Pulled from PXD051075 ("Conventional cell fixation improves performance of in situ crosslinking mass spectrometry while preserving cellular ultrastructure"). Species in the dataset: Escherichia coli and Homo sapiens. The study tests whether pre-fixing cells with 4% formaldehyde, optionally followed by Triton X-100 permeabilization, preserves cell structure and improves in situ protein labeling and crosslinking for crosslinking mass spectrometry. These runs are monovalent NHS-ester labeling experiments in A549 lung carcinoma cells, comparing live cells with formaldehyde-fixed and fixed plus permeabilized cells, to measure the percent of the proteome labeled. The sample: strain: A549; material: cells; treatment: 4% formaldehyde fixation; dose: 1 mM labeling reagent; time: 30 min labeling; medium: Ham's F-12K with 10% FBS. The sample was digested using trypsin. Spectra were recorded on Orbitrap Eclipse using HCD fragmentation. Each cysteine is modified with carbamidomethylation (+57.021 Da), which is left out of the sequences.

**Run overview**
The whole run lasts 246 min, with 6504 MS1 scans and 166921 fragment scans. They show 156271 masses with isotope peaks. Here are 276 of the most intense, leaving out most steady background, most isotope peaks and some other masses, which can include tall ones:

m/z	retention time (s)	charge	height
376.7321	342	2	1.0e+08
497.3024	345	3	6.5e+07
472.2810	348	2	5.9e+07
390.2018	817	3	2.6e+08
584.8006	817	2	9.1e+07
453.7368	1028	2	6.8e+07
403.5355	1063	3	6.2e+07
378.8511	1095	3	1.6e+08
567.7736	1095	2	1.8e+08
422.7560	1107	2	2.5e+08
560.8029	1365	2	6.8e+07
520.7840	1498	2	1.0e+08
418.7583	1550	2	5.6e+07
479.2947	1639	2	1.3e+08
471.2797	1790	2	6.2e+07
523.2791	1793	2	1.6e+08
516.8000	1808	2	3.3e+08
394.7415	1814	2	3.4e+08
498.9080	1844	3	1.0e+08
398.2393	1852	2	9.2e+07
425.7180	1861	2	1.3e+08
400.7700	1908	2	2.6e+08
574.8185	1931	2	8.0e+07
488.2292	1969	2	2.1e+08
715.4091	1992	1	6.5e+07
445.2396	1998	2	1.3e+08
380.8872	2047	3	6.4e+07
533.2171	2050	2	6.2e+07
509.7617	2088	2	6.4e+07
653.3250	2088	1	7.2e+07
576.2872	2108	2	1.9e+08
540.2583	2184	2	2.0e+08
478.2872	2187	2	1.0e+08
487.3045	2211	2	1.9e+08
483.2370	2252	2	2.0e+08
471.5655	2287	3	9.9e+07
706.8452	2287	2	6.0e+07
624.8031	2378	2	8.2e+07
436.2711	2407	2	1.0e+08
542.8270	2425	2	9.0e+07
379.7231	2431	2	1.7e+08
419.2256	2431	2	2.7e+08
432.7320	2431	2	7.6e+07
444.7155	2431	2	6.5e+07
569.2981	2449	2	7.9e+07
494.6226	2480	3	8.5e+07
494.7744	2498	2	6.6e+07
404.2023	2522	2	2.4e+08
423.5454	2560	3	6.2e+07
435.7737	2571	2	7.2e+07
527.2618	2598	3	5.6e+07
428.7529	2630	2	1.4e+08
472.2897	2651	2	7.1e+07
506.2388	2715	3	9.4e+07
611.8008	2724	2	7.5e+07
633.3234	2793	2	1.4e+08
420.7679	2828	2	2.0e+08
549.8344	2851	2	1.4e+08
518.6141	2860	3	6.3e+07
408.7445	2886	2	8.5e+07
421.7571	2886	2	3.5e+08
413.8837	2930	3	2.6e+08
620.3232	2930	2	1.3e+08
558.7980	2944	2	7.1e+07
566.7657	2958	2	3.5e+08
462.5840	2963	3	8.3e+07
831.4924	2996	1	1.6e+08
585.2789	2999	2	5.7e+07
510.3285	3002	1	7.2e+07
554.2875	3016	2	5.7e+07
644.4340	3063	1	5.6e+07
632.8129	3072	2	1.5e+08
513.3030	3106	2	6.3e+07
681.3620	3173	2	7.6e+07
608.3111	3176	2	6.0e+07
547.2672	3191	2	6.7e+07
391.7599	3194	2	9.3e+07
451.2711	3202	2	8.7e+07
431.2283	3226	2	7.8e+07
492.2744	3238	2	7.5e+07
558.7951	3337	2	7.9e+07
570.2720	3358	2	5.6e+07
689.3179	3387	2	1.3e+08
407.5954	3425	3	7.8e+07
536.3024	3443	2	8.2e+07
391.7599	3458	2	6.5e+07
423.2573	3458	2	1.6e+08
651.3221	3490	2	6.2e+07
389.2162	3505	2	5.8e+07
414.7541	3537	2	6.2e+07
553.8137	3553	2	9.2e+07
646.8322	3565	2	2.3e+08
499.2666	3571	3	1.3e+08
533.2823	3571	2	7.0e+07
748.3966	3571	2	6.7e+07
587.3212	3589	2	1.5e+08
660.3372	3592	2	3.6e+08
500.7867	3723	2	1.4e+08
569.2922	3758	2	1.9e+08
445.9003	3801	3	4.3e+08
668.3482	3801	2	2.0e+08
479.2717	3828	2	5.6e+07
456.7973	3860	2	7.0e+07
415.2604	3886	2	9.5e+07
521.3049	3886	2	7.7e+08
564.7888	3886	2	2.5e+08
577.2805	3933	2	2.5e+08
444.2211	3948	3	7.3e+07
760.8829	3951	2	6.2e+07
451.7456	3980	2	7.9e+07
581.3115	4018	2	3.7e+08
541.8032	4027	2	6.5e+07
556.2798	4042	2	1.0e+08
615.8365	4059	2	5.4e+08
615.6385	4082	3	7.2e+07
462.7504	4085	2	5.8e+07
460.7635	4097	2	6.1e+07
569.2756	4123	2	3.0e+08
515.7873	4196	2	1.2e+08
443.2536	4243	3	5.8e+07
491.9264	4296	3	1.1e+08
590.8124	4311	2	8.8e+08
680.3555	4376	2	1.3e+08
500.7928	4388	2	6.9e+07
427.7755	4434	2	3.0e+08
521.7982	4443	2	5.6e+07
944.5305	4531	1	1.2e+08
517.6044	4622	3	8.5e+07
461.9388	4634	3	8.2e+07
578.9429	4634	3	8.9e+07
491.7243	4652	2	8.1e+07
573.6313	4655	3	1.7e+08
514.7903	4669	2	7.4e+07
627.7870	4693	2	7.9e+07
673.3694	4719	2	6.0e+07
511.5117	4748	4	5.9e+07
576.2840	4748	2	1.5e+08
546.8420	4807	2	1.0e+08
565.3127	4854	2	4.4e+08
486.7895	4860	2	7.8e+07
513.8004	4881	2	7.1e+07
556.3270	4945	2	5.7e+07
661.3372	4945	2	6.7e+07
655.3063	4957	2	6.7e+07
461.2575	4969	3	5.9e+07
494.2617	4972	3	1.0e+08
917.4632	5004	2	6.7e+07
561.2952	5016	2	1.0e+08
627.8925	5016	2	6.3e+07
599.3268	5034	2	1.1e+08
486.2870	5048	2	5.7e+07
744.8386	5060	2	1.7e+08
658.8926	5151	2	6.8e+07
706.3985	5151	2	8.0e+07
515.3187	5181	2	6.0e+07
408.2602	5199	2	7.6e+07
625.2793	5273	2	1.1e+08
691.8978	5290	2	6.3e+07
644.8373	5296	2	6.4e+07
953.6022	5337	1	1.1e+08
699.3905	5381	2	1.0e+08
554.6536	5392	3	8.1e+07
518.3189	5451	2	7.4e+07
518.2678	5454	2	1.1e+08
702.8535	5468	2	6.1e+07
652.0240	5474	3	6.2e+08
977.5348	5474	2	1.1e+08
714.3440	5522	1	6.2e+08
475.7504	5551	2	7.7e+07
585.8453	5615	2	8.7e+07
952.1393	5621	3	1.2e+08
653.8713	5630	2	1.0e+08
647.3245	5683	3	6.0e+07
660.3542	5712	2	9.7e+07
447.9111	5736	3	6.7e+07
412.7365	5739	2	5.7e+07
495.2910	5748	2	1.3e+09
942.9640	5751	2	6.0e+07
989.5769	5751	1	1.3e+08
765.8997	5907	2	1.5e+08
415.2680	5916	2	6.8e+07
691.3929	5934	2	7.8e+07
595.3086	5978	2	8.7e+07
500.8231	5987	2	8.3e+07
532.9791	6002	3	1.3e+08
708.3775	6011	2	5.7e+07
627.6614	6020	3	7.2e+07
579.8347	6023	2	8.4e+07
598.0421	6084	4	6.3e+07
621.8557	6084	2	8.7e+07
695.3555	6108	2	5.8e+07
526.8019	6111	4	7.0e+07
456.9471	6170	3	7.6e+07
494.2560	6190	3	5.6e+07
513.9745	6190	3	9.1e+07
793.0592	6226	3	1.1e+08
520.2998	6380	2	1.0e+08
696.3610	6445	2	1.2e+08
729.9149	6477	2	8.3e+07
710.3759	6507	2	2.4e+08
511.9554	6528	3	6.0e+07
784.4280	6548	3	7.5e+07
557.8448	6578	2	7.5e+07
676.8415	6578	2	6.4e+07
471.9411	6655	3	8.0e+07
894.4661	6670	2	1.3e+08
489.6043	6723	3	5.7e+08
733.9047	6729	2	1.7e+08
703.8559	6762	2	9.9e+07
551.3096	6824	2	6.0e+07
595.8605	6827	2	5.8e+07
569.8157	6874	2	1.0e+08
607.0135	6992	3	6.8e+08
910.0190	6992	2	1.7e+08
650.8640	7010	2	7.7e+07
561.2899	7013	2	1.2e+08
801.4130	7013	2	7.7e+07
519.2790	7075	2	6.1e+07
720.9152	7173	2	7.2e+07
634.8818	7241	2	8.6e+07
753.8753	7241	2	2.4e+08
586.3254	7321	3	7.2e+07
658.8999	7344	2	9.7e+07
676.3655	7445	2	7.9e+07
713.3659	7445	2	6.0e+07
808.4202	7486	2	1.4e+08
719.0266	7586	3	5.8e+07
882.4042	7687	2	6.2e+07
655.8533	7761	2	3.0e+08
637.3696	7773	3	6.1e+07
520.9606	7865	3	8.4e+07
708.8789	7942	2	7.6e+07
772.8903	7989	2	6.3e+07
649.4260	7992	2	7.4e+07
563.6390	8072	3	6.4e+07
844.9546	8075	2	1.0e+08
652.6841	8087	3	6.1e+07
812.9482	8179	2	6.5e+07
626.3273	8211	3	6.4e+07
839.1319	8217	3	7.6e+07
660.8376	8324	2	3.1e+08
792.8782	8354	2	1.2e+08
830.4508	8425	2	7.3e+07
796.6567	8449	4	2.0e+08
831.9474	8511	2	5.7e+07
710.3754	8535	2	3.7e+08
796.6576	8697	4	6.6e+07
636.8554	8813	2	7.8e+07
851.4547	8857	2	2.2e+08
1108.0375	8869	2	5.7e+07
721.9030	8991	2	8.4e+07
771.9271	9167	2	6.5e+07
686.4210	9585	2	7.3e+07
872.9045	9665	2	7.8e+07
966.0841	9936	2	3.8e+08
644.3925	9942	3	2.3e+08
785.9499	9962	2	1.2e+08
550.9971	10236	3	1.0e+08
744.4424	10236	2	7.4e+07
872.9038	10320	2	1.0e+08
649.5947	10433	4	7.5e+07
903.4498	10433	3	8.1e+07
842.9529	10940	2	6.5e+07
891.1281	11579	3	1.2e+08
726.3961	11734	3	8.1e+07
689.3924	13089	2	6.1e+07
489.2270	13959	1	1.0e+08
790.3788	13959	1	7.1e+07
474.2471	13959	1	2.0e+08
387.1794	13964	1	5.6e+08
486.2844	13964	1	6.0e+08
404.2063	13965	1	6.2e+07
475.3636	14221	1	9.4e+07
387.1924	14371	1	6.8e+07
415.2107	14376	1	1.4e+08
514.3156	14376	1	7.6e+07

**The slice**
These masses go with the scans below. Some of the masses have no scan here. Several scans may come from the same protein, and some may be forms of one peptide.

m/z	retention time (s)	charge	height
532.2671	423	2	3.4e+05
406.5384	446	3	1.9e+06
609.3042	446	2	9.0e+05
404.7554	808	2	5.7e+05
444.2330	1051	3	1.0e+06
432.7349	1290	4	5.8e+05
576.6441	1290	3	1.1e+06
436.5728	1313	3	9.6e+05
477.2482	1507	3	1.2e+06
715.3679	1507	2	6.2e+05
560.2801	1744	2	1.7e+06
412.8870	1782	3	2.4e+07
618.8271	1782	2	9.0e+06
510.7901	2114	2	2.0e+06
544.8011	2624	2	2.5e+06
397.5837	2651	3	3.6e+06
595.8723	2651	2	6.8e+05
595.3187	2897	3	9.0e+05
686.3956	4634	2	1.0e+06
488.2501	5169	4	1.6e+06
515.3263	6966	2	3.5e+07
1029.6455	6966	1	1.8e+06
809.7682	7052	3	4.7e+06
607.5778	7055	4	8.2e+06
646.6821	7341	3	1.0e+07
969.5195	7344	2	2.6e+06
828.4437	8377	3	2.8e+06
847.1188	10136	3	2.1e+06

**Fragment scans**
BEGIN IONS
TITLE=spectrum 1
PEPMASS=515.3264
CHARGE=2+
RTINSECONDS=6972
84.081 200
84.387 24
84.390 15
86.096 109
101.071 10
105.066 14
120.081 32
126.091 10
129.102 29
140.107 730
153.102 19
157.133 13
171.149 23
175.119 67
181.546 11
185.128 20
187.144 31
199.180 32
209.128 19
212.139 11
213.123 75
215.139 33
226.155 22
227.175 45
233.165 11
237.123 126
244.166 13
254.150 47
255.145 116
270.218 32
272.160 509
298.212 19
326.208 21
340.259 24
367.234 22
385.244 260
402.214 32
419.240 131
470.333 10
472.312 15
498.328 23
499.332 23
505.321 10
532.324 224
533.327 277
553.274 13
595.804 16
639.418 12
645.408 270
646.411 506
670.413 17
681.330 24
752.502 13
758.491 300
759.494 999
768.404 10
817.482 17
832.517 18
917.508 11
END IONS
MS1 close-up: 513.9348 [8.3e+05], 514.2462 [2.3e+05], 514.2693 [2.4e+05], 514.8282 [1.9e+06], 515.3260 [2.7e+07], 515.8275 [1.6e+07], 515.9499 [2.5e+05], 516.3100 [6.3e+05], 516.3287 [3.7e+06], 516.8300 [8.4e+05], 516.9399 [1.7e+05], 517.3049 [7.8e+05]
Marked peaks: b2 at 272.16, y5 at 645.41, b3 at 385.24, y4 at 532.32, y3 at 419.24, y2-NH3 at 255.15, L/I immonium at 86.10, y1 at 175.12, b2-H2O at 254.15, y3-NH3 at 402.21, F immonium at 120.08, internal-LIL at 340.26, b4 at 498.33, b3-H2O at 367.23, a2 at 244.17, a4 at 470.33
Best match: SK(+56.03)LILFPR, 90%
From: Large ribosomal subunit protein eL13 (RPL13, P26373)

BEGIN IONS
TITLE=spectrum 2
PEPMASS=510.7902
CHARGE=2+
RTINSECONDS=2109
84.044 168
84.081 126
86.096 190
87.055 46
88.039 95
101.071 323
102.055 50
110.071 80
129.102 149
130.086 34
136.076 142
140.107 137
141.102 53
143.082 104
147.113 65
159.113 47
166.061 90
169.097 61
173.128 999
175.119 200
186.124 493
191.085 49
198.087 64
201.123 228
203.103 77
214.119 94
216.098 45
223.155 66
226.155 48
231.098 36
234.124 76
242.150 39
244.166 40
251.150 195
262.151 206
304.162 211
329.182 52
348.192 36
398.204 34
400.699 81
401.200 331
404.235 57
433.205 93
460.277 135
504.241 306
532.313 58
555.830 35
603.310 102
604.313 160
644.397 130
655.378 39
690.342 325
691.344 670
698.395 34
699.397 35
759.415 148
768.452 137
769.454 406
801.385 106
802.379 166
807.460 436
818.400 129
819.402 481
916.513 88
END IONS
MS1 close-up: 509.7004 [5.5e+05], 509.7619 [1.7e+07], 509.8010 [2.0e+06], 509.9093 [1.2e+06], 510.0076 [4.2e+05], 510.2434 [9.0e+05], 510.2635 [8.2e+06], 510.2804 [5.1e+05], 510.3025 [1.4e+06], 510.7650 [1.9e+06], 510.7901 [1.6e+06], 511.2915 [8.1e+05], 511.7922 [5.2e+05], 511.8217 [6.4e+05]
Marked peaks: a2 at 186.12, y5 at 807.46, E-H2O immonium at 84.04, y1-H2O at 129.10, Y immonium at 136.08, y3 at 460.28, y4 at 644.40, K-NH3 immonium at 84.08, b2 at 214.12, y1 at 147.11, y5++ at 404.24, E immonium at 102.06, a1 at 87.06, y1-NH3 at 130.09
Best match: NVYK(+56.03)K(+56.03)EK, 60%
From: Large ribosomal subunit protein eL13 (RPL13, P26373), if the peptide is right

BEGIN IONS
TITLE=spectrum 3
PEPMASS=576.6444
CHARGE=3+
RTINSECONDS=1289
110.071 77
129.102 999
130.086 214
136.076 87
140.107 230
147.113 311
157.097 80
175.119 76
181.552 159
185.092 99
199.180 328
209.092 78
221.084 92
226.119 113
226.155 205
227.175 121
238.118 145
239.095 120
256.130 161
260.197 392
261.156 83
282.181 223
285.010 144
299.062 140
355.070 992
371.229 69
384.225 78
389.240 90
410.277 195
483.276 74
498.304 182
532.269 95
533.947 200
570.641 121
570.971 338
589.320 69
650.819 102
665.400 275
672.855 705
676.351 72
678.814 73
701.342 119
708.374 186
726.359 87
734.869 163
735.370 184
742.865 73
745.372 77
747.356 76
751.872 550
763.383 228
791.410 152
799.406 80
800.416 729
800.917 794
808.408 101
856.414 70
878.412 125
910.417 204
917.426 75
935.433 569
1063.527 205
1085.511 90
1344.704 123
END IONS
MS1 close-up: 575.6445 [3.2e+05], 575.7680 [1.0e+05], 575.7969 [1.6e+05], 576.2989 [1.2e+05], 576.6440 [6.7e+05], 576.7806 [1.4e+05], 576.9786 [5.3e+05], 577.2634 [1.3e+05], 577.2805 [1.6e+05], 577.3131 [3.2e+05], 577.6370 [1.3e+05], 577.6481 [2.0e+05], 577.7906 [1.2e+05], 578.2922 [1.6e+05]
Marked peaks: y1-H2O at 129.10, y15++ isotope at 800.92, y15++ at 800.42, y12++ at 672.86, y9 at 935.43, y2 at 260.20, prec-NH3+++ at 570.97, y1 at 147.11, b6 at 665.40, y7 at 763.38, internal-PK(+56.03) at 282.18, y1-NH3 at 130.09, b2 at 226.16, y10 at 1063.53, y15+++ at 533.95, internal-PK(+56.03)K at 410.28, y13++ at 708.37, b14++ isotope at 735.37, b14++ at 734.87, internal-PSA at 256.13, b15++ at 791.41, internal-PSA-H2O at 238.12, y8 at 878.41, y12 at 1344.70, prec-H2O+++ at 570.64, internal-PS at 185.09, y10++ at 532.27, y3 at 389.24, b14-NH3++ at 726.36, b3++ at 157.10, b4 at 384.23, y7-H2O at 745.37, y9-H2O at 917.43, b9++ at 483.28, y6 at 676.35, y5 at 589.32, y3-H2O at 371.23
Best match: KPSAPK(+56.03)KGDSSAEELK, 90%
From: Large ribosomal subunit protein eL13 (RPL13, P26373)

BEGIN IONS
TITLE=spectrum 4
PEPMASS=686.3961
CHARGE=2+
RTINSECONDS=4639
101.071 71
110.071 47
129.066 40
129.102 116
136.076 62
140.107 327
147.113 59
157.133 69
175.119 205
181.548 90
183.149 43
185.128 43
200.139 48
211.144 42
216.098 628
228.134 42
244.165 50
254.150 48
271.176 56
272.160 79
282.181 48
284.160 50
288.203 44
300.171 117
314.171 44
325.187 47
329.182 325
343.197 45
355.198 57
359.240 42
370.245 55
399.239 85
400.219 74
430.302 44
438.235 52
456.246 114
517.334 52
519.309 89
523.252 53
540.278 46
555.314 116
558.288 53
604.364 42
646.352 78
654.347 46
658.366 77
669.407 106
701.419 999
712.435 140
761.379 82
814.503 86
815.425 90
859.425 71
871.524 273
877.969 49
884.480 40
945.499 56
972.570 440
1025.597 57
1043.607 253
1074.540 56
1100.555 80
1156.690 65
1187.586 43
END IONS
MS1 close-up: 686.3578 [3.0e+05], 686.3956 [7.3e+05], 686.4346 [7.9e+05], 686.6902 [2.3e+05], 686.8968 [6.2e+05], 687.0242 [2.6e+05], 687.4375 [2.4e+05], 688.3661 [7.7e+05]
Marked peaks: y6 at 701.42, b2 at 216.10, y9 at 972.57, b3 at 329.18, y8 at 871.52, y10 at 1043.61, y1-H2O at 129.10, internal-PSSK(+56.03)V at 555.31, internal-PSSK(+56.03) at 456.25, y7 at 814.50, y7-NH3++ at 399.24, internal-SK(+56.03) at 272.16, b4 at 400.22, internal-LA-CO at 157.13, y11 at 1156.69, y1 at 147.11, internal-GIPS at 355.20, y10-H2O at 1025.60, b6 at 558.29, y4 at 517.33, internal-SK(+56.03)-CO at 244.17, internal-NL-CO at 200.14, internal-SK(+56.03)-H2O at 254.15, b7-NH3 at 654.35, b6-H2O at 540.28, internal-LATG at 343.20, y3 at 430.30, internal-LA at 185.13, internal-IP-CO at 183.15, internal-IP at 211.14, internal-NL at 228.13, y5 at 604.36
Best match: TNLATGIPSSK(+56.03)VK, 90%
From: Transmembrane protein 230 (TMEM230, Q96A57)

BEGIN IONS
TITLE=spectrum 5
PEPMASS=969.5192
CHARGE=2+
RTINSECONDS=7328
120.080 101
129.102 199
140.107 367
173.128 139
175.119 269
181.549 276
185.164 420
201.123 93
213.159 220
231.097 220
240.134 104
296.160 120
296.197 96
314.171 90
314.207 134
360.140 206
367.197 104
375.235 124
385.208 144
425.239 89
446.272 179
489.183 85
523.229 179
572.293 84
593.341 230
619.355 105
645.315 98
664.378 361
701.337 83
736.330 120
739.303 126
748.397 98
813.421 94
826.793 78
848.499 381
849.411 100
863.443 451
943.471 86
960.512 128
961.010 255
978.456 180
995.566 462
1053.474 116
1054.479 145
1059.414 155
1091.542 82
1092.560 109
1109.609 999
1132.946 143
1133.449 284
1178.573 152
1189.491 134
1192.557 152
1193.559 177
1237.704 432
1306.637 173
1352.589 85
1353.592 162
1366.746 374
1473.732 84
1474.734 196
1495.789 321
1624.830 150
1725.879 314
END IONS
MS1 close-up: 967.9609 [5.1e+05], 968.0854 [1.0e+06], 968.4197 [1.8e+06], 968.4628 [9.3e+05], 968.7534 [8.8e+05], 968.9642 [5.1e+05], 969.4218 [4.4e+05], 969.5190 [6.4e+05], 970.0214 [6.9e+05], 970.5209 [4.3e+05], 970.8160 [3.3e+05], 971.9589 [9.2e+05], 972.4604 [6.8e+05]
Marked peaks: y9 at 1109.61, y8 at 995.57, y14++ at 863.44, y10 at 1237.70, a2 at 185.16, y7 at 848.50, y11 at 1366.75, y6 at 664.38, y12 at 1495.79, y14 at 1725.88, y1 at 175.12, prec-NH3++ at 961.01, y5 at 593.34, internal-TE at 231.10, b2 at 213.16, internal-TEE at 360.14, y4 at 446.27, y13 at 1624.83, internal-SL-CO at 173.13, b3 at 314.21, prec-H2O++ at 960.51, y3 at 375.24, y10++ at 619.36, F immonium at 120.08, y12++ at 748.40, b3-H2O at 296.20, internal-SL at 201.12, b4-H2O at 425.24, b8 at 943.47, internal-TEEE at 489.18, b5 at 572.29, b6 at 701.34
Best match: VITEEEKNFK(+56.03)AFASLR, 90%
From: Large ribosomal subunit protein eL13 (RPL13, P26373)

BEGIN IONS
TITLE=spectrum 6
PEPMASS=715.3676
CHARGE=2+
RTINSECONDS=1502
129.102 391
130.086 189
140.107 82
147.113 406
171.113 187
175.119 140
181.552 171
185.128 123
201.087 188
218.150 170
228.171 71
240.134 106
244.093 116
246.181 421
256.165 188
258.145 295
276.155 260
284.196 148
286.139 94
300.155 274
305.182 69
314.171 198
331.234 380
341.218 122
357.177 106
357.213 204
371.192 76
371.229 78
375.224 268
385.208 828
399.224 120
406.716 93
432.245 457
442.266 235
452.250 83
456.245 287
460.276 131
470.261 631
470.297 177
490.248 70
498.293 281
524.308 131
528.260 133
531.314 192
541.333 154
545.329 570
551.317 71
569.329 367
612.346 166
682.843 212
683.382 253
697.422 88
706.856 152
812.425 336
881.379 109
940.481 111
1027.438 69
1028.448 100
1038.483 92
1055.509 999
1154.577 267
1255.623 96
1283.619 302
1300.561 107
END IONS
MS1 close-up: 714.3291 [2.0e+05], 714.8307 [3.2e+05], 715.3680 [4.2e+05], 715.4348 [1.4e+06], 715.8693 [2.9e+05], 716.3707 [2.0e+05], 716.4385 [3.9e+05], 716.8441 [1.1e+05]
Marked peaks: b9 at 1055.51, internal-AK(+56.03)E at 385.21, y1 at 147.11, y1-H2O at 129.10, b7 at 812.43, b11 at 1283.62, y2-H2O at 258.15, internal-AK(+56.03)EA at 456.25, y3 at 375.22, b10 at 1154.58, y2 at 276.16, b6 at 683.38, y3-H2O at 357.21, y1-NH3 at 130.09, b5 at 612.35, prec-NH3++ at 706.86, b9++ at 528.26, b8 at 940.48, y11-H2O at 1255.62, b7++ at 406.72, b9-NH3 at 1038.48, y4 at 490.25
Best match: RAK(+56.03)EAAEQDVEK, 85%
From: Large ribosomal subunit protein eL13 (RPL13, P26373)

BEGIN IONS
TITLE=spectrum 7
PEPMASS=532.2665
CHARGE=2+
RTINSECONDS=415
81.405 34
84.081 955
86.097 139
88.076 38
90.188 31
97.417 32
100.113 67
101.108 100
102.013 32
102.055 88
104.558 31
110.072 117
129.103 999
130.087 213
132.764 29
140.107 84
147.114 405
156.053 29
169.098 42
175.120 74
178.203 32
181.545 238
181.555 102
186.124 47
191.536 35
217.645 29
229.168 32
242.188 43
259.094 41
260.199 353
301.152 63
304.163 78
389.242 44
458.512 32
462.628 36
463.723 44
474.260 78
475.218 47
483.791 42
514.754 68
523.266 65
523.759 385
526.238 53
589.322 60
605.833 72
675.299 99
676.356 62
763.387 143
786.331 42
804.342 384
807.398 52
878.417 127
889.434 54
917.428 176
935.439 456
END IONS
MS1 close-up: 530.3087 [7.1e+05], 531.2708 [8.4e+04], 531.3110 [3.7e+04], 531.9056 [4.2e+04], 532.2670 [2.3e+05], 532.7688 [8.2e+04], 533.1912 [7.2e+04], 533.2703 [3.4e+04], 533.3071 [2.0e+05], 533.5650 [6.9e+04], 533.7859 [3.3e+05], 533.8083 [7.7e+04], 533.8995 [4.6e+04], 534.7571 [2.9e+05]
Relative to scan 3, this peptide measures about 664.39 Da lighter. Recurring here: that scan's y1, y2, y3, y5, y6, y7, y8 and y9.
Marked peaks: y1-H2O at 129.10, K-NH3 immonium at 84.08, y9 at 935.44, y1 at 147.11, prec-NH3++ at 523.76, b8 at 804.34, y2 at 260.20, y1-NH3 at 130.09, b9 at 917.43, y7 at 763.39, L/I immonium at 86.10, y8 at 878.42, a1 at 101.11, b7 at 675.30, E immonium at 102.06, prec-H2O++ at 523.27, b3 at 301.15, y6 at 676.36, y5 at 589.32, a9 at 889.43, b5 at 475.22, b2 at 186.12, y3 at 389.24, y2-H2O at 242.19, b8-H2O at 786.33, b2-NH3 at 169.10, internal-EE at 259.09
Best match: KGDSSAEELK, 99%
From: Large ribosomal subunit protein eL13 (RPL13, P26373)

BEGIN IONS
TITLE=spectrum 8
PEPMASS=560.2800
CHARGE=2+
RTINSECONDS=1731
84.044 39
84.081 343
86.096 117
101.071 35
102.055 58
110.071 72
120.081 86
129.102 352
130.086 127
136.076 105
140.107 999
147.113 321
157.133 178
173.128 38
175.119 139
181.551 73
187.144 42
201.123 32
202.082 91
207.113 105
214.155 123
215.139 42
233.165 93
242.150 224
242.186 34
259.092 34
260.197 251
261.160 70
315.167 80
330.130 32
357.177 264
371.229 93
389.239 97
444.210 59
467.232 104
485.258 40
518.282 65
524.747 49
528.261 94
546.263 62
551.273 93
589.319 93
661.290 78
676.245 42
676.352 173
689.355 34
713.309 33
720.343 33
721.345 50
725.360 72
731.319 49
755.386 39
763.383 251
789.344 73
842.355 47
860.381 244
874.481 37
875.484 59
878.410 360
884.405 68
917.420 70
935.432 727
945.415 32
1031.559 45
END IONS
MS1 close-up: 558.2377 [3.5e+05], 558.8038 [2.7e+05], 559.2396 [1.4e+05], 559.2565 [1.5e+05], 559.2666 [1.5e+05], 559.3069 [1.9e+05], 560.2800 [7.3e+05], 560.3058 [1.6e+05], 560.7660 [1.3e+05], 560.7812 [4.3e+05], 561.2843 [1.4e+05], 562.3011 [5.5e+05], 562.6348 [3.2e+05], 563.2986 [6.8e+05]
Marked peaks: y9 at 935.43, y8 at 878.41, y1-H2O at 129.10, K-NH3 immonium at 84.08, y1 at 147.11, b3 at 357.18, y2 at 260.20, y7 at 763.38, b2 at 242.15, a1 at 157.13, y6 at 676.35, y1-NH3 at 130.09, a2 at 214.16, L/I immonium at 86.10, y3 at 389.24, y5 at 589.32, y3-H2O at 371.23, prec-H2O++ at 551.27, y9-H2O at 917.42, y4 at 518.28, b4 at 444.21, E immonium at 102.06, b7 at 731.32, b8-H2O at 842.36, E-H2O immonium at 84.04, y2-H2O at 242.19, internal-EE at 259.09, b7-H2O at 713.31, internal-AEE at 330.13
Best match: (+56.03)-KGDSSAEELK, 45% or K(+56.03)GDSSAEELK, 45%
From: Large ribosomal subunit protein eL13 (RPL13, P26373)

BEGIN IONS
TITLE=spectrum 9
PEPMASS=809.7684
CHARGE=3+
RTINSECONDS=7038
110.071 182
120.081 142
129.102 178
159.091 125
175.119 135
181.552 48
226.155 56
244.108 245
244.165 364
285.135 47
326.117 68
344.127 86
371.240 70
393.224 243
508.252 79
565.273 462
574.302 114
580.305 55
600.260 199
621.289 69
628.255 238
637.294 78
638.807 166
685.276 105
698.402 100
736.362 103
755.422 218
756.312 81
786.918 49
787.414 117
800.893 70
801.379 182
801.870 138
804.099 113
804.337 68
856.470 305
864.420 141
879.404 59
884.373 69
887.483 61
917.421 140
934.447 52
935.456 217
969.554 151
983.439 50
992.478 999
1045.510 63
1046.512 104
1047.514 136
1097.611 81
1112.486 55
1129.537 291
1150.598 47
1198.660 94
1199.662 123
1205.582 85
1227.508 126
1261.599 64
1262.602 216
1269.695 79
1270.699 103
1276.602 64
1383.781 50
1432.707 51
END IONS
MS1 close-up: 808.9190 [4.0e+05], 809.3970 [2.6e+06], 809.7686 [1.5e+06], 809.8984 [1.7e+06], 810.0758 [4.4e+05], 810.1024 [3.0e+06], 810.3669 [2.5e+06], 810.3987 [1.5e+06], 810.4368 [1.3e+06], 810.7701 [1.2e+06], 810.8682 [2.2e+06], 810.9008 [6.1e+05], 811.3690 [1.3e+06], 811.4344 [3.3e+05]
Marked peaks: y8 at 856.47, y7 at 755.42, y9 at 969.55, b9 at 917.42, y1 at 175.12, y11 isotope at 1199.66, prec-NH3+++ at 804.10, y12 isotope at 1270.70, y6 at 698.40, y11 at 1198.66, y10 at 1097.61, y12 at 1269.70, y3 at 371.24, b8 at 804.34, b10 at 1045.51
Best match: KGDSSAEELKLATQLTGPVMPVR, 99%
From: Large ribosomal subunit protein eL13 (RPL13, P26373)
Further peaks fit a co-eluting peptide: WGLGGTCVNVGCIPK, 2+, precursor 809.40. Ions: b2 at 244.11, y2 at 244.17, y5 at 574.30, y7 at 787.41, y9 at 1046.51, y12 at 1261.60

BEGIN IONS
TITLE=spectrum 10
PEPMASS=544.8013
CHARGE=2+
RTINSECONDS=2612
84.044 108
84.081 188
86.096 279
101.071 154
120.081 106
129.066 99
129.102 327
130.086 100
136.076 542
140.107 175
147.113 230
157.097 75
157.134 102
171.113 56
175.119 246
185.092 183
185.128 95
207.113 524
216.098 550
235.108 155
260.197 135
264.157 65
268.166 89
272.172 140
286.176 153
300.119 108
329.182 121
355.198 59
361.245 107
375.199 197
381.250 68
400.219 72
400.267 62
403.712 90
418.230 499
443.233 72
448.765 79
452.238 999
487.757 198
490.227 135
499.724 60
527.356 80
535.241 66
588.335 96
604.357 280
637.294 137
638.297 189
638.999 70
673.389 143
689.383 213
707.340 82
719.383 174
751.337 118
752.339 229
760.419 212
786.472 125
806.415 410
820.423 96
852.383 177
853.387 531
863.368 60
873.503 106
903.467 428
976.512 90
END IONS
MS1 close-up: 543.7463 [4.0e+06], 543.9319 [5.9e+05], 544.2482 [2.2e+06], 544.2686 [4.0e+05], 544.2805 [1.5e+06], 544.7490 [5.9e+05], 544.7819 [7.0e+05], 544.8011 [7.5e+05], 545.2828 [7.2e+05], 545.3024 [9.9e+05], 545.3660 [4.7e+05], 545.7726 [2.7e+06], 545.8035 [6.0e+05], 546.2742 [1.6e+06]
Relative to scan 4, this peptide measures about 283.19 Da lighter. Shared peaks include scan 4's b2, b3, b4 and y1. Shifted by that mass: that scan's y6 to 418.23 (y4 here), y8 to 588.34 (y6 here), y9 to 689.38 (y7 here), y10 to 760.42 (y8 here), y11 to 873.50 (y9 here).
Marked peaks: b2 at 216.10, y4 at 418.23, y1-H2O at 129.10, L/I immonium at 86.10, y1 at 147.11, y7 at 689.38, y8 at 760.42, K-NH3 immonium at 84.08, internal-LAT at 286.18, b3 at 329.18, y9 at 873.50, y1-NH3 at 130.09, y6 at 588.34, internal-GIP at 268.17, b4 at 400.22, internal-GIPS at 355.20
Best match: TNLATGIPSSK, 99%
From: Transmembrane protein 230 (TMEM230, Q96A57)

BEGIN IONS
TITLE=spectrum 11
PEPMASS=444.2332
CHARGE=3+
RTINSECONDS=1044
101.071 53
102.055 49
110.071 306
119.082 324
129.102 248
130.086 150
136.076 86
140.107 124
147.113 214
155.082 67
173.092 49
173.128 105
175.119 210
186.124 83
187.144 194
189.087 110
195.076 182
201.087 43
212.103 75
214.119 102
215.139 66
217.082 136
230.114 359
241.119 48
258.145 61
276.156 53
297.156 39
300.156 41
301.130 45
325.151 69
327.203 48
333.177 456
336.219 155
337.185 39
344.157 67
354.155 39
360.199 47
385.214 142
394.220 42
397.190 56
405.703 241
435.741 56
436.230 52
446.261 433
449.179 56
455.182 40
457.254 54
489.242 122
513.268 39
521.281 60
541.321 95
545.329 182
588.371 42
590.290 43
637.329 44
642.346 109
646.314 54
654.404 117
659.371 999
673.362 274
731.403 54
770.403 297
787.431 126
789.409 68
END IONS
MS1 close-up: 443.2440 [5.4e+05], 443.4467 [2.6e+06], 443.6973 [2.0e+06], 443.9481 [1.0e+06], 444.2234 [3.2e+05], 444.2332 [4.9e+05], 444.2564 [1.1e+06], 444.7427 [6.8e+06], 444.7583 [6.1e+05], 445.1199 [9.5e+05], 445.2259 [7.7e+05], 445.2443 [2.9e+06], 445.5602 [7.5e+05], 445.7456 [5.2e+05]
Marked peaks: y1-H2O at 129.10, y1 at 147.11, y1-NH3 at 130.09, y8-H2O++ at 521.28, y7-NH3++ at 457.25, Q immonium at 101.07, a2 at 173.09, a1 at 102.06, b2 at 201.09, y4 at 588.37
Best match: EAAEQDVEK(+56.03)KK, 25% or EAAEQDVEKK(+56.03)K, 15%
From: Large ribosomal subunit protein eL13 (RPL13, P26373), if the peptide is right

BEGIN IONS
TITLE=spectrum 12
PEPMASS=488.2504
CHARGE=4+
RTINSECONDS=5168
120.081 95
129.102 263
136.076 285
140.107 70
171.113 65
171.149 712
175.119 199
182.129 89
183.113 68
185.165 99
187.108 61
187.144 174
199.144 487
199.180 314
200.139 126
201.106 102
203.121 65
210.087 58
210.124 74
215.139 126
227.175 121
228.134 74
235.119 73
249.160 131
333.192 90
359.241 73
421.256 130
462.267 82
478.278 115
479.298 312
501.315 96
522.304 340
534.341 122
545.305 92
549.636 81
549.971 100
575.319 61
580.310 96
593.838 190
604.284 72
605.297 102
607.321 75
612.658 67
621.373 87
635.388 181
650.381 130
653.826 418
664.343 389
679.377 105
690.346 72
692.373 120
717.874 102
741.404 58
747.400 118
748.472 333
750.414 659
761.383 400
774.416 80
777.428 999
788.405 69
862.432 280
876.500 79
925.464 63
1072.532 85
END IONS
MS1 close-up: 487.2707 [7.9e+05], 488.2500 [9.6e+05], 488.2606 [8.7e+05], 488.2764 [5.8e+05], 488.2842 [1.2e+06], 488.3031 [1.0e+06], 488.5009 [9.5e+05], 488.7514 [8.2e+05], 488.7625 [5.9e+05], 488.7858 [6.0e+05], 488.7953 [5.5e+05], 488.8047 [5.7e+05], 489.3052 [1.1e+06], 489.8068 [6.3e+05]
Marked peaks: y9++ at 653.83, y1 at 175.12, y8++ at 605.30, y10++ at 717.87, y12+++ isotope at 549.97, F immonium at 120.08, y7 at 1072.53, y12+++ at 549.64, y11++ at 774.42, y4 at 604.28, y5 at 788.41, y6 at 925.46
Best match: N(+0.98)GMVLKPHFHK(+56.03)DWQR, 40%
From: Large ribosomal subunit protein eL13 (RPL13, P26373), if the peptide is right

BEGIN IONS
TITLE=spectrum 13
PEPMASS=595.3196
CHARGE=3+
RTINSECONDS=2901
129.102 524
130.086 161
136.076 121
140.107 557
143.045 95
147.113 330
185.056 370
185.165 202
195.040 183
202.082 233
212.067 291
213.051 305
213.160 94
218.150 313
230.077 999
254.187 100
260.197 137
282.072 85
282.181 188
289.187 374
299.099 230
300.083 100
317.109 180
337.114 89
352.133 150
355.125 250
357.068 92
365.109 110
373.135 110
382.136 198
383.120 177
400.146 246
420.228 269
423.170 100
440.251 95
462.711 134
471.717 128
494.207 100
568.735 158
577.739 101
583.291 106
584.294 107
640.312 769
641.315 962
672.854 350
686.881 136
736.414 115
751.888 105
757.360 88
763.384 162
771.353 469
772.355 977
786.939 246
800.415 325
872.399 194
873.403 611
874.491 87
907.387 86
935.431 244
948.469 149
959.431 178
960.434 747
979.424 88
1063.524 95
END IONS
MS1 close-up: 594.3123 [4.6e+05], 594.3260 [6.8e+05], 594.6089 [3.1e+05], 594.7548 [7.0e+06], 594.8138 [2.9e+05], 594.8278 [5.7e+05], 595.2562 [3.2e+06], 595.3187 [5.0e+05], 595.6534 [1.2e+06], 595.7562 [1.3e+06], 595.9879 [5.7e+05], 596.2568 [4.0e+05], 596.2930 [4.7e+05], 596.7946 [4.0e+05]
Marked peaks: y1-H2O at 129.10, y12++ at 672.85, y1 at 147.11, y15++ at 800.42, y9 at 935.43, b2 at 282.18, y7 at 763.38, y1-NH3 at 130.09, y2 at 260.20, y14++ at 751.89, a2 at 254.19, b4 at 440.25, y10 at 1063.52
Best match: K(+56.03)PSAPK(+56.03)KGDSSAEELK, 35%
From: Large ribosomal subunit protein eL13 (RPL13, P26373), if the peptide is right

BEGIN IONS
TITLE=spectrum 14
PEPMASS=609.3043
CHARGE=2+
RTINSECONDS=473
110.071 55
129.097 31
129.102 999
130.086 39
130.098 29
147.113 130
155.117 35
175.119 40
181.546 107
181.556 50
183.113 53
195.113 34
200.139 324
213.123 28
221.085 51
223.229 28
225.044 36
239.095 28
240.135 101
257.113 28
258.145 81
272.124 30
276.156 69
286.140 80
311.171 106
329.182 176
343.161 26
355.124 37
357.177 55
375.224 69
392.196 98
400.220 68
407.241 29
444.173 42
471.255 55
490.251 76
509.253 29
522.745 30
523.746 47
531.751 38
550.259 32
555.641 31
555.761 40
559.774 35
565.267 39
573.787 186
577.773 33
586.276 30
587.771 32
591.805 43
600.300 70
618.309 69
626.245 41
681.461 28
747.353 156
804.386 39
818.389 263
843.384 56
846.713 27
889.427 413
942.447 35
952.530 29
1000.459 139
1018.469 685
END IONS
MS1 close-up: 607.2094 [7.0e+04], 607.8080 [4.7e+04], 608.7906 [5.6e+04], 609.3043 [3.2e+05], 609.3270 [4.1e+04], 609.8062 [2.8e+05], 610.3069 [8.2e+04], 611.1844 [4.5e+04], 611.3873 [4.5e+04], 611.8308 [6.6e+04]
Compared with scan 6, the neutral mass is about 212.13 Da lighter. Shared peaks include that scan's y1, y2, y3 and y4. Shifted by that mass: that scan's b5 to 400.22 (b4 here), b6 to 471.26 (b5 here), b7 to 600.30 (b6 here), b9 to 843.38 (b8 here), b10 to 942.45 (b9 here).
Marked peaks: y1-H2O at 129.10, y9 at 1018.47, y8 at 889.43, b2 at 200.14, y7 at 818.39, y10++ at 573.79, b3 at 329.18, y6 at 747.35, y9-H2O at 1000.46, y1 at 147.11, b3-H2O at 311.17, y2-H2O at 258.15, y4 at 490.25, b6 at 600.30, y3 at 375.22, y5 at 618.31, y2 at 276.16, b4 at 400.22, b8 at 843.38, b5 at 471.26, b2-NH3 at 183.11, internal-AEQD at 444.17, y10-NH3++ at 565.27, y1-NH3 at 130.09, b9 at 942.45, internal-EAA at 272.12, internal-QDV at 343.16
Best match: AKEAAEQDVEK, 99%
From: Large ribosomal subunit protein eL13 (RPL13, P26373)

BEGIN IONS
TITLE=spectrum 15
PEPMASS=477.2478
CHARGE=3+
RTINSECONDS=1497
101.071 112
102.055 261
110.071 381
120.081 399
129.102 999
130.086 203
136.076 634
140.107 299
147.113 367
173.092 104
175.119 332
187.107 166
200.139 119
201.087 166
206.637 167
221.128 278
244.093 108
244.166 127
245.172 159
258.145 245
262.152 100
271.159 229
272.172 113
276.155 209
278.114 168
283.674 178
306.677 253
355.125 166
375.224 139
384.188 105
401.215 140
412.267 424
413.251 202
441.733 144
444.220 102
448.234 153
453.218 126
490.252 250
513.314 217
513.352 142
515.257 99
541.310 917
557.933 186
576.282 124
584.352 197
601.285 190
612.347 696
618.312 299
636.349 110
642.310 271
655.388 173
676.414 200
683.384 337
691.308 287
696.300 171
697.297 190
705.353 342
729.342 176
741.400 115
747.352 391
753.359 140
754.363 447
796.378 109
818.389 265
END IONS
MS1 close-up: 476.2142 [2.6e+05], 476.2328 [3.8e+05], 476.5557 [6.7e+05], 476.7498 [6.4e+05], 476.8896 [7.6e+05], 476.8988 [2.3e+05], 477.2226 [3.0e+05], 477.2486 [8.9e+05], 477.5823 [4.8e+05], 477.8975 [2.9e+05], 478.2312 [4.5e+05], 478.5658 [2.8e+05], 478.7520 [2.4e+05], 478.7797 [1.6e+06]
The same neutral mass as scan 6, at another charge and at about the same time. Shared peaks include that scan's b5, b6, y1, y2, y3 and y4.
Marked peaks: y1-H2O at 129.10, b4 at 541.31, b5 at 612.35, b3 at 412.27, y6 at 747.35, y1 at 147.11, b6 at 683.38, y5 at 618.31, b11++ at 642.31, y7 at 818.39, E immonium at 102.06, b5++ at 306.68, y4 at 490.25, y2-H2O at 258.15, b4++ at 271.16, a4 at 513.31, y2 at 276.16, y1-NH3 at 130.09, a5 at 584.35, y5-NH3 at 601.29, y6-H2O at 729.34, a6 at 655.39, b3++ at 206.64, y3 at 375.22, Q immonium at 101.07, b4-H2O++ at 262.15
Best match: RAK(+56.03)EAAEQDVEK, 90%
From: Large ribosomal subunit protein eL13 (RPL13, P26373)

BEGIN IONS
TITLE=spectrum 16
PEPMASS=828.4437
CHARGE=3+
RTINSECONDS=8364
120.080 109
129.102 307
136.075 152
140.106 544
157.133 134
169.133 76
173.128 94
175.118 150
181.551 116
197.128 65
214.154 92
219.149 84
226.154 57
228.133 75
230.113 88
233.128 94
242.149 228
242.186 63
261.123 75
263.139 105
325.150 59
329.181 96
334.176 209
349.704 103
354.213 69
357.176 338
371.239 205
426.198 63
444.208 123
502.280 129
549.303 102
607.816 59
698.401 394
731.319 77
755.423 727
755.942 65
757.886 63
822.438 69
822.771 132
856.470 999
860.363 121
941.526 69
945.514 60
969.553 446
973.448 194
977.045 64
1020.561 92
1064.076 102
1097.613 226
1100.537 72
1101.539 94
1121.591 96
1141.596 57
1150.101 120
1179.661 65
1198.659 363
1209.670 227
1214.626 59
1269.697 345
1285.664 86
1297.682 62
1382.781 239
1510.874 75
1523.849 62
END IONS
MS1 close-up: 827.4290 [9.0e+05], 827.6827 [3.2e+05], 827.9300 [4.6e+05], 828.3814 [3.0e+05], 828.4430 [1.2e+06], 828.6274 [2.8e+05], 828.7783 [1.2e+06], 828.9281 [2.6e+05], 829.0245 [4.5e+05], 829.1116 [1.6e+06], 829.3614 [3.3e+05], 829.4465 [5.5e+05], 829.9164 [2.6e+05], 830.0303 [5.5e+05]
Against scan 9, the neutral mass is about 56.03 Da heavier. The peaks in common include scan 9's y3, y6, y7, y8, y9, y10, y11 and y12. Shifted by that mass: that scan's b8 to 860.36, b9 to 973.45, b10 to 1101.54.
Marked peaks: y8 at 856.47, y7 at 755.42, y9 at 969.55, y6 at 698.40, y11 at 1198.66, y12 at 1269.70, b3 at 357.18, y13 at 1382.78, b2 at 242.15, y10 at 1097.61, y3 at 371.24, b9 at 973.45, y1 at 175.12, a1 at 157.13, prec-NH3+++ at 822.77, y4 at 502.28, b4 at 444.21, b8 at 860.36, y22++ at 1150.10, y6++ at 349.70, y20++ at 1064.08, a3 at 329.18, y21++ at 1121.59, b10 at 1101.54, a2 at 214.15, y19++ at 1020.56, internal-TQ at 230.11, b12 at 1285.66, b7 at 731.32, internal-PV-CO at 169.13, y14 at 1510.87, y17++ at 941.53, prec-H2O+++ at 822.44, y3-NH3 at 354.21, y14++ at 755.94, internal-PV at 197.13, y18++ at 977.05, b4-H2O at 426.20, internal-LK at 242.19, b14++ at 757.89, b11++ at 607.82, b11 at 1214.63, y22-NH3++ at 1141.60
Best match: K(+56.03)GDSSAEELKLATQLTGPVMPVR, 65% or (+56.03)-KGDSSAEELKLATQLTGPVMPVR, 25%
From: Large ribosomal subunit protein eL13 (RPL13, P26373)

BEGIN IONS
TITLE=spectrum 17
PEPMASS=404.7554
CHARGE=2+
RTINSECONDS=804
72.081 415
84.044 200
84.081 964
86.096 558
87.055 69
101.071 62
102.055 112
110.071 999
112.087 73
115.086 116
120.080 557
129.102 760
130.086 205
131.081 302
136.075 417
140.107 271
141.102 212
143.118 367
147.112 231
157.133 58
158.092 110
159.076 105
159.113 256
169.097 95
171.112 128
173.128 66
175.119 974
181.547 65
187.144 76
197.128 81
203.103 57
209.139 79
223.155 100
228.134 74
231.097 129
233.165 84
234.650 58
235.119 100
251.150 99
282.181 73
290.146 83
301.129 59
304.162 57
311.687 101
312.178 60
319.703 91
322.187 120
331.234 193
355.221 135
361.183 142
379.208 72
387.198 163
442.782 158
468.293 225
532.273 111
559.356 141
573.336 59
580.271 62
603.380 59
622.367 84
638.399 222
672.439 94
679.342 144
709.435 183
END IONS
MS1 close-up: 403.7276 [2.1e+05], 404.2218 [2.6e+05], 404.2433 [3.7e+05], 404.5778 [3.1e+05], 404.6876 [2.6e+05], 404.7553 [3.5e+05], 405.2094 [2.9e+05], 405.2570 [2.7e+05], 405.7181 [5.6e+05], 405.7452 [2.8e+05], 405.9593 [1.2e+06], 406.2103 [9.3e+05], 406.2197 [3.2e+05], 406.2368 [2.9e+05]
Marked peaks: H immonium at 110.07, K-NH3 immonium at 84.08, y1-H2O at 129.10, L/I immonium at 86.10, V immonium at 72.08, a2 at 143.12, y1 at 147.11, y3 at 468.29, y5 at 638.40, y1-NH3 at 130.09, y2 at 331.23, y6 at 709.44, y6++ at 355.22, b2 at 171.11, y5++ at 319.70, b3 at 228.13, internal-AGIH at 379.21
Best match: VAGIHK(+56.03)K, 90%
From: Large ribosomal subunit protein eL13 (RPL13, P26373)

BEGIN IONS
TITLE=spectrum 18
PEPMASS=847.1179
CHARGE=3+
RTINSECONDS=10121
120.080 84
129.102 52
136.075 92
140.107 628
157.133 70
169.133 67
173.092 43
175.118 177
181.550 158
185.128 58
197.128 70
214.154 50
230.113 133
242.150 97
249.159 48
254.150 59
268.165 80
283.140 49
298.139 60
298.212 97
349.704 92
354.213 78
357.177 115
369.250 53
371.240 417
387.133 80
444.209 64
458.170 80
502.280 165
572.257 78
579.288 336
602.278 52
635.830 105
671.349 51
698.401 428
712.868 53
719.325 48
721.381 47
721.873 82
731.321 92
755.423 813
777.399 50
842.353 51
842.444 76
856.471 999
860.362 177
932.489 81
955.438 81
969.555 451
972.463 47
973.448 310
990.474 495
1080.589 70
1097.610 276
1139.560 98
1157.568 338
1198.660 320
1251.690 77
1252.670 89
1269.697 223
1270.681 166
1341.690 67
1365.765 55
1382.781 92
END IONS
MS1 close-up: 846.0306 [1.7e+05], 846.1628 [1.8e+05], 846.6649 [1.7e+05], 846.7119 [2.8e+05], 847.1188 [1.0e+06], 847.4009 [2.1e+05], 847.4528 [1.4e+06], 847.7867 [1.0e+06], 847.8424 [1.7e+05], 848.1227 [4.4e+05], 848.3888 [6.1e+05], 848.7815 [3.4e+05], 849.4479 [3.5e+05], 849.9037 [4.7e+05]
Compared with scan 9, this peptide measures about 112.05 Da heavier. Recurring here: scan 9's y3, y6, y7, y8, y9, y10, y11 and y12. Moved by the same mass: scan 9's b10 to 1157.57.
Marked peaks: y8 at 856.47, y7 at 755.42, y9 at 969.56, y6 at 698.40, y3 at 371.24, b10 at 1157.57, b10++ at 579.29, y11 at 1198.66, b9 at 973.45, y10 at 1097.61, y12 at 1269.70, y1 at 175.12, b8 at 860.36, y4 at 502.28, internal-TQ at 230.11, b3 at 357.18, b11++ at 635.83, b10-H2O at 1139.56, b2 at 242.15, internal-LK(+56.03) at 298.21, b7 at 731.32, y13 at 1382.78, y6++ at 349.70, y12-NH3 at 1252.67, b13++ at 721.87, b9-H2O at 955.44, y3-NH3 at 354.21, y12-H2O at 1251.69, b15++ at 842.44, internal-PV at 197.13, y10-NH3 at 1080.59, a1 at 157.13, internal-PV-CO at 169.13, b12 at 1341.69, b4 at 444.21, internal-GPV at 254.15, b1 at 185.13, y13-NH3 at 1365.77, b13-H2O++ at 712.87, internal-K(+56.03)LA at 369.25, b6 at 602.28, b12++ at 671.35, b8-H2O at 842.35, a2 at 214.15, internal-AT at 173.09
Best match: (+56.03)-KGDSSAEELK(+56.03)LATQLTGPVMPVR, 85%
From: Large ribosomal subunit protein eL13 (RPL13, P26373)

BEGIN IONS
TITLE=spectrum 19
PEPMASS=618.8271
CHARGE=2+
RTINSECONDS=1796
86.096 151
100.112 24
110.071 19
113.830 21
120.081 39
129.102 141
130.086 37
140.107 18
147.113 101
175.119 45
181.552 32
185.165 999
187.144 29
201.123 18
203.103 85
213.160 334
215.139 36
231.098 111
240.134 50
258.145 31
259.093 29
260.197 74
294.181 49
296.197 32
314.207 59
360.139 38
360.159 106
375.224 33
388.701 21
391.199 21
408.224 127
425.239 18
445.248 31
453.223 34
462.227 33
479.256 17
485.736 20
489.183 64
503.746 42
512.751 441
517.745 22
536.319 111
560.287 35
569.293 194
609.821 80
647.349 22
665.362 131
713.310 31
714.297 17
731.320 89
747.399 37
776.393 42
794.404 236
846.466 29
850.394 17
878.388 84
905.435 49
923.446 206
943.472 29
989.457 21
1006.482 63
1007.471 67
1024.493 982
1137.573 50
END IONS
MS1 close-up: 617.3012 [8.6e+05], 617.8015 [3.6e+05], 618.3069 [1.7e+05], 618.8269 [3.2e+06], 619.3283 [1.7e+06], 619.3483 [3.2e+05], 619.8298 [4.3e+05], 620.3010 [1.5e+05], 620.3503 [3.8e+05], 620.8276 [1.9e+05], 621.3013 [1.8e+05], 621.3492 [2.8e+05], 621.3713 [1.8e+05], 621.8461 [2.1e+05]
Against scan 5, the neutral mass is about 701.38 Da lighter. The peaks in common include scan 5's b2, b3 and b8. Shifted by that mass: that scan's y7 to 147.11 (y1 here), y8 to 294.18 (y2 here), y9 to 408.22 (y3 here), y10 to 536.32 (y4 here), y11 to 665.36 (y5 here).
Marked peaks: a2 at 185.17, y8 at 1024.49, y8++ at 512.75, b2 at 213.16, y6 at 794.40, y7 at 923.45, y9++ at 569.29, L/I immonium at 86.10, y1-H2O at 129.10, y5 at 665.36, y3 at 408.22, internal-TE at 231.10, y4 at 536.32, y1 at 147.11, internal-TE-CO at 203.10, prec-H2O++ at 609.82, y8-NH3 at 1007.47, internal-TEEE at 489.18, y8-H2O at 1006.48, b3 at 314.21, internal-EK-H2O at 240.13, y9 at 1137.57, y7-H2O at 905.44, y2 at 294.18, y8-H2O++ at 503.75, y6-H2O at 776.39, F immonium at 120.08, internal-TEE at 360.14, y1-NH3 at 130.09, internal-IT at 215.14, y9-H2O++ at 560.29, y7-H2O++ at 453.22, y7++ at 462.23, b3-H2O at 296.20, internal-EK at 258.15, internal-EE at 259.09, b8 at 943.47, internal-IT-CO at 187.14, y5-H2O at 647.35, y6-H2O++ at 388.70, y3-NH3 at 391.20, b4-H2O at 425.24
Best match: VITEEEKNFK, 99%
From: Large ribosomal subunit protein eL13 (RPL13, P26373)

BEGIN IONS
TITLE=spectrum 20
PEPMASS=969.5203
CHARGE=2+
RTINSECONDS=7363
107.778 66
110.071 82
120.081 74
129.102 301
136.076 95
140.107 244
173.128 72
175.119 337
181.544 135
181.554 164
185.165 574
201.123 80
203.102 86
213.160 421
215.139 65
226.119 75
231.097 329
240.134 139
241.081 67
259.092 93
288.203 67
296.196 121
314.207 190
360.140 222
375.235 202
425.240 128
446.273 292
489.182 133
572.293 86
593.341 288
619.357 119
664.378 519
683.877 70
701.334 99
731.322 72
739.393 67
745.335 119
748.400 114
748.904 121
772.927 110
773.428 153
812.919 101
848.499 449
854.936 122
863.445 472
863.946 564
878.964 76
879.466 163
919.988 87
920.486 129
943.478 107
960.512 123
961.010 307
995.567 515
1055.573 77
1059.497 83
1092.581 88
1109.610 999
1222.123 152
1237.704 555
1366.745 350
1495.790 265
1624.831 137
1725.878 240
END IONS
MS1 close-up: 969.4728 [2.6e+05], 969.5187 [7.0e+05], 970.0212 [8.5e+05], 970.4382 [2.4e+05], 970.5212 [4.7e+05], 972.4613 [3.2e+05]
The same precursor as scan 5. Recurring here: that scan's y10, y10++, y11, y12, y12++, y13, y14 and y14++.
Marked peaks: y9 at 1109.61, a2 at 185.17, y14++ isotope at 863.95, y10 at 1237.70, y6 at 664.38, y8 at 995.57, y14++ at 863.45, y7 at 848.50, b2 at 213.16, y11 at 1366.75, y1 at 175.12, internal-TE at 231.10, prec-NH3++ at 961.01, y4 at 446.27, y5 at 593.34, y12 at 1495.79, y14 at 1725.88, internal-TEE at 360.14, y3 at 375.24, b3 at 314.21, y13 at 1624.83, internal-TEEE at 489.18, y15++ isotope at 920.49, b4-H2O at 425.24, prec-H2O++ at 960.51, y14-NH3++ at 854.94, y12++ isotope at 748.90, b3-H2O at 296.20, y10++ at 619.36, y12++ at 748.40, b8 at 943.48, y13++ at 812.92, b6 at 701.33, internal-EE at 259.09, y9-NH3 at 1092.58, y15++ at 919.99, b5 at 572.29, internal-TE-CO at 203.10, internal-SL at 201.12, F immonium at 120.08, internal-SL-CO at 173.13, y11++ at 683.88, internal-EE-H2O at 241.08, y12-H2O++ at 739.39, y2 at 288.20, internal-IT at 215.14
Best match: VITEEEKNFK(+56.03)AFASLR, 90%
From: Large ribosomal subunit protein eL13 (RPL13, P26373)

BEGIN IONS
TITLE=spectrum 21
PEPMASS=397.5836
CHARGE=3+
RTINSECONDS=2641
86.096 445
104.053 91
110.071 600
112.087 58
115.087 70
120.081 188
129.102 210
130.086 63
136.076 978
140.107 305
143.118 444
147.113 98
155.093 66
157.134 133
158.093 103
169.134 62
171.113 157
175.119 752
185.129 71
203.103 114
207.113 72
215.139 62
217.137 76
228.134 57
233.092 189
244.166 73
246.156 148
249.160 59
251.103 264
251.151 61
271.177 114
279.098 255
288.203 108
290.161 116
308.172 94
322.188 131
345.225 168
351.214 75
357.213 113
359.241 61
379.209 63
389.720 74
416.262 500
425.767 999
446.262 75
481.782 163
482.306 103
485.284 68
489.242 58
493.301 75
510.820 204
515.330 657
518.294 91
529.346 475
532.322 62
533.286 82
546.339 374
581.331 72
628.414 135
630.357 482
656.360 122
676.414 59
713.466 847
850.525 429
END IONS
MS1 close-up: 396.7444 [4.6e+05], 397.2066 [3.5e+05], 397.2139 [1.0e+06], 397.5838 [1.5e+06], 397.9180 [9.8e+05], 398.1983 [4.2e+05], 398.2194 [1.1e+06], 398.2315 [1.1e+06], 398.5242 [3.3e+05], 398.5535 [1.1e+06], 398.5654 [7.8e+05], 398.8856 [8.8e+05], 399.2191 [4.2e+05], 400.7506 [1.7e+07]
Compared with scan 17, the neutral mass is about 382.23 Da heavier. The peaks in common include scan 17's b2 and b3. Shifted by that mass, divided by the ion's charge: scan 17's y1 to 529.35 (y4 here), y2 to 713.47 (y5 here), y3 to 850.53 (y6 here), y5++ to 510.82 (y8++ here), y6++ to 546.34 (y9++ here).
Marked peaks: y6++ at 425.77, y5 at 713.47, y1 at 175.12, H immonium at 110.07, y4 at 529.35, L/I immonium at 86.10, a2 at 143.12, y6 at 850.53, y9++ at 546.34, y8++ at 510.82, y3 at 345.23, b2 at 171.11, y2 at 246.16, internal-HK(+56.03) at 322.19, y1-NH3 at 158.09, y7++ at 482.31, internal-GIH at 308.17, internal-AGIH at 379.21, internal-IH at 251.15, R-NH3 immonium at 112.09, b3 at 228.13
Best match: VAGIHK(+56.03)K(+56.03)VAR, 90%
From: Large ribosomal subunit protein eL13 (RPL13, P26373)

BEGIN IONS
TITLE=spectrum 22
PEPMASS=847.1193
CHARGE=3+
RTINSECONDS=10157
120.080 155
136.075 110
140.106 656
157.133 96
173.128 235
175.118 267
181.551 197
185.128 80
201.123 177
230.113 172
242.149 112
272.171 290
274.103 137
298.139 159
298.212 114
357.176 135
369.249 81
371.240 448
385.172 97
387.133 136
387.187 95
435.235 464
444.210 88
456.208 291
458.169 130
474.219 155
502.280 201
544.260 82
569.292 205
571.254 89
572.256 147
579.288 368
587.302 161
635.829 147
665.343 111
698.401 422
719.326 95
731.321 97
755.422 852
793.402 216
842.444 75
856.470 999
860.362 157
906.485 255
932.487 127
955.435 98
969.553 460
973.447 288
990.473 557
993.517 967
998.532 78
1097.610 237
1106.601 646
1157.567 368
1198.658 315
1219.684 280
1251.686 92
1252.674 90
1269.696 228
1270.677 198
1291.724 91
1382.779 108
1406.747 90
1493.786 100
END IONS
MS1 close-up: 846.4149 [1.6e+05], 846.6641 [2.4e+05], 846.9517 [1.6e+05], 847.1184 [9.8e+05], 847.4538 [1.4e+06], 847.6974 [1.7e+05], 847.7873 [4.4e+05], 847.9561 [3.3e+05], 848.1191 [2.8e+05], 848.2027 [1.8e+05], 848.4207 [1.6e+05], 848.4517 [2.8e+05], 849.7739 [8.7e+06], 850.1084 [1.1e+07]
The same precursor as scan 18. Shared peaks include scan 18's y6, y7, y8, y9, y10, y11, y12 and y13.
Marked peaks: y8 at 856.47, y7 at 755.42, y9 at 969.55, y3 at 371.24, y6 at 698.40, b10++ at 579.29, b10 at 1157.57, y11 at 1198.66, b9 at 973.45, y1 at 175.12, y10 at 1097.61, y12 at 1269.70, y4 at 502.28, internal-TQ at 230.11, b8 at 860.36, b11++ at 635.83, b3 at 357.18, internal-LK(+56.03) at 298.21, b2 at 242.15, y13 at 1382.78, b9-H2O at 955.44, b7 at 731.32, a1 at 157.13, y12-H2O at 1251.69, y12-NH3 at 1252.67, b4 at 444.21, internal-K(+56.03)LA at 369.25, b1 at 185.13, b15++ at 842.44
Best match: (+56.03)-KGDSSAEELK(+56.03)LATQLTGPVMPVR, 75% or K(+56.03)GDSSAEELK(+56.03)LATQLTGPVMPVR, 10%
From: Large ribosomal subunit protein eL13 (RPL13, P26373)

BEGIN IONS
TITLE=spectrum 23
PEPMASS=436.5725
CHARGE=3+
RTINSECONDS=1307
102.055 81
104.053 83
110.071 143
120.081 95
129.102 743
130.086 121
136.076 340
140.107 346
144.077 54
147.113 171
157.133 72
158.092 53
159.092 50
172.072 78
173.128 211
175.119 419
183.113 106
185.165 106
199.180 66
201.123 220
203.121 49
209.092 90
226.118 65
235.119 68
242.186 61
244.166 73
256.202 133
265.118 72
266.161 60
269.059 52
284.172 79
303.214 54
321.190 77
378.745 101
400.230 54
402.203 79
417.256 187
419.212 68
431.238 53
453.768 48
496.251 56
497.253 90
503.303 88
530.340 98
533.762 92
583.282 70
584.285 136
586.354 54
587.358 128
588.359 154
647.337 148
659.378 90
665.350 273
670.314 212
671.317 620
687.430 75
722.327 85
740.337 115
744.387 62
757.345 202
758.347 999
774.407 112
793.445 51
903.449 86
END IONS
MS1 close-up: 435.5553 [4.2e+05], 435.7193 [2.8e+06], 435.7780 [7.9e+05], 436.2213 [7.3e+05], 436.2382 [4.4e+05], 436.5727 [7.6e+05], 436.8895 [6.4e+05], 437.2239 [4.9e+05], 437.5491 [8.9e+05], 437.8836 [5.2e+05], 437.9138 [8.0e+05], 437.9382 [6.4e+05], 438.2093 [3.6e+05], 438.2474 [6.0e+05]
Marked peaks: y1-H2O at 129.10, y5 at 665.35, y1 at 147.11, H immonium at 110.07, y1-NH3 at 130.09, F immonium at 120.08, b5-H2O at 497.25, y8++ at 503.30, M immonium at 104.05, y2 at 284.17, b2 at 172.07, y2-H2O at 266.16, a2 at 144.08, y3 at 431.24, y6 at 793.45, y7++ at 453.77
Best match: NGMVLKPHFHK, 99%
From: Large ribosomal subunit protein eL13 (RPL13, P26373)
Further peaks fit a co-eluting peptide: NKYEDEINKR, 3+, precursor 436.89. Ions: y1 at 175.12, y2 at 303.21, y3 at 417.26, y4 at 530.34, y5 at 659.38, y6 at 774.41, y7 at 903.45

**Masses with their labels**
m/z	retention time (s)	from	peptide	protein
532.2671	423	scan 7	KGDSSAEELK	RPL13
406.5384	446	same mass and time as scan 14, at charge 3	AKEAAEQDVEK	RPL13
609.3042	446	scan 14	AKEAAEQDVEK	RPL13
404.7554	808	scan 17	VAGIHK(+56.03)K	RPL13
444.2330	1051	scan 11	EAAEQDVEK(+56.03)KK (only a guess)	RPL13, if the peptide is right
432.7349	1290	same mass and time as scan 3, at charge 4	KPSAPK(+56.03)KGDSSAEELK	RPL13
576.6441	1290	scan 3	KPSAPK(+56.03)KGDSSAEELK	RPL13
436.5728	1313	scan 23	NGMVLKPHFHK	RPL13
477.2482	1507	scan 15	RAK(+56.03)EAAEQDVEK	RPL13
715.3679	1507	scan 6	RAK(+56.03)EAAEQDVEK	RPL13
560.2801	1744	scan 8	(+56.03)-KGDSSAEELK (site uncertain)	RPL13
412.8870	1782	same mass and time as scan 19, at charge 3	VITEEEKNFK	RPL13
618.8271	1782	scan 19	VITEEEKNFK	RPL13
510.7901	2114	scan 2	NVYK(+56.03)K(+56.03)EK (uncertain)	RPL13, if the peptide is right
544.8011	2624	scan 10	TNLATGIPSSK	TMEM230
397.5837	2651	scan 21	VAGIHK(+56.03)K(+56.03)VAR	RPL13
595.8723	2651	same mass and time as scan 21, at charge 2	VAGIHK(+56.03)K(+56.03)VAR	RPL13
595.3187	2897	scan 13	K(+56.03)PSAPK(+56.03)KGDSSAEELK (only a guess)	RPL13, if the peptide is right
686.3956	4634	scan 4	TNLATGIPSSK(+56.03)VK	TMEM230
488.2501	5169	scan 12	N(+0.98)GMVLKPHFHK(+56.03)DWQR (only a guess)	RPL13, if the peptide is right
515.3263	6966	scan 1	SK(+56.03)LILFPR	RPL13
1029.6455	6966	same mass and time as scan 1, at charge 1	SK(+56.03)LILFPR	RPL13
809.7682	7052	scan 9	KGDSSAEELKLATQLTGPVMPVR	RPL13
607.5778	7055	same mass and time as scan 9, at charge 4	KGDSSAEELKLATQLTGPVMPVR	RPL13
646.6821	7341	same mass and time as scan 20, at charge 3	VITEEEKNFK(+56.03)AFASLR	RPL13
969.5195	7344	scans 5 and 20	VITEEEKNFK(+56.03)AFASLR	RPL13
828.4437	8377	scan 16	K(+56.03)GDSSAEELKLATQLTGPVMPVR (site uncertain)	RPL13
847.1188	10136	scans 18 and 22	(+56.03)-KGDSSAEELK(+56.03)LATQLTGPVMPVR	RPL13

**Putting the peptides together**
- Scans 1, 3, 5, 6, 7, 8, 9, 14, 15, 16, 17, 18, 19, 20, 21, 22 and 23: 11 peptides of Large ribosomal subunit protein eL13 (RPL13, P26373). These scans cover residues 6-16, 83-92, 122-158, 168-183 and 198-209 of its 211 residues. Scans 2, 11, 12 and 13 may belong here too.
- Scans 4 and 10: 2 peptides of Transmembrane protein 230 (TMEM230, Q96A57). These scans cover residues 6-18 of its 120 residues.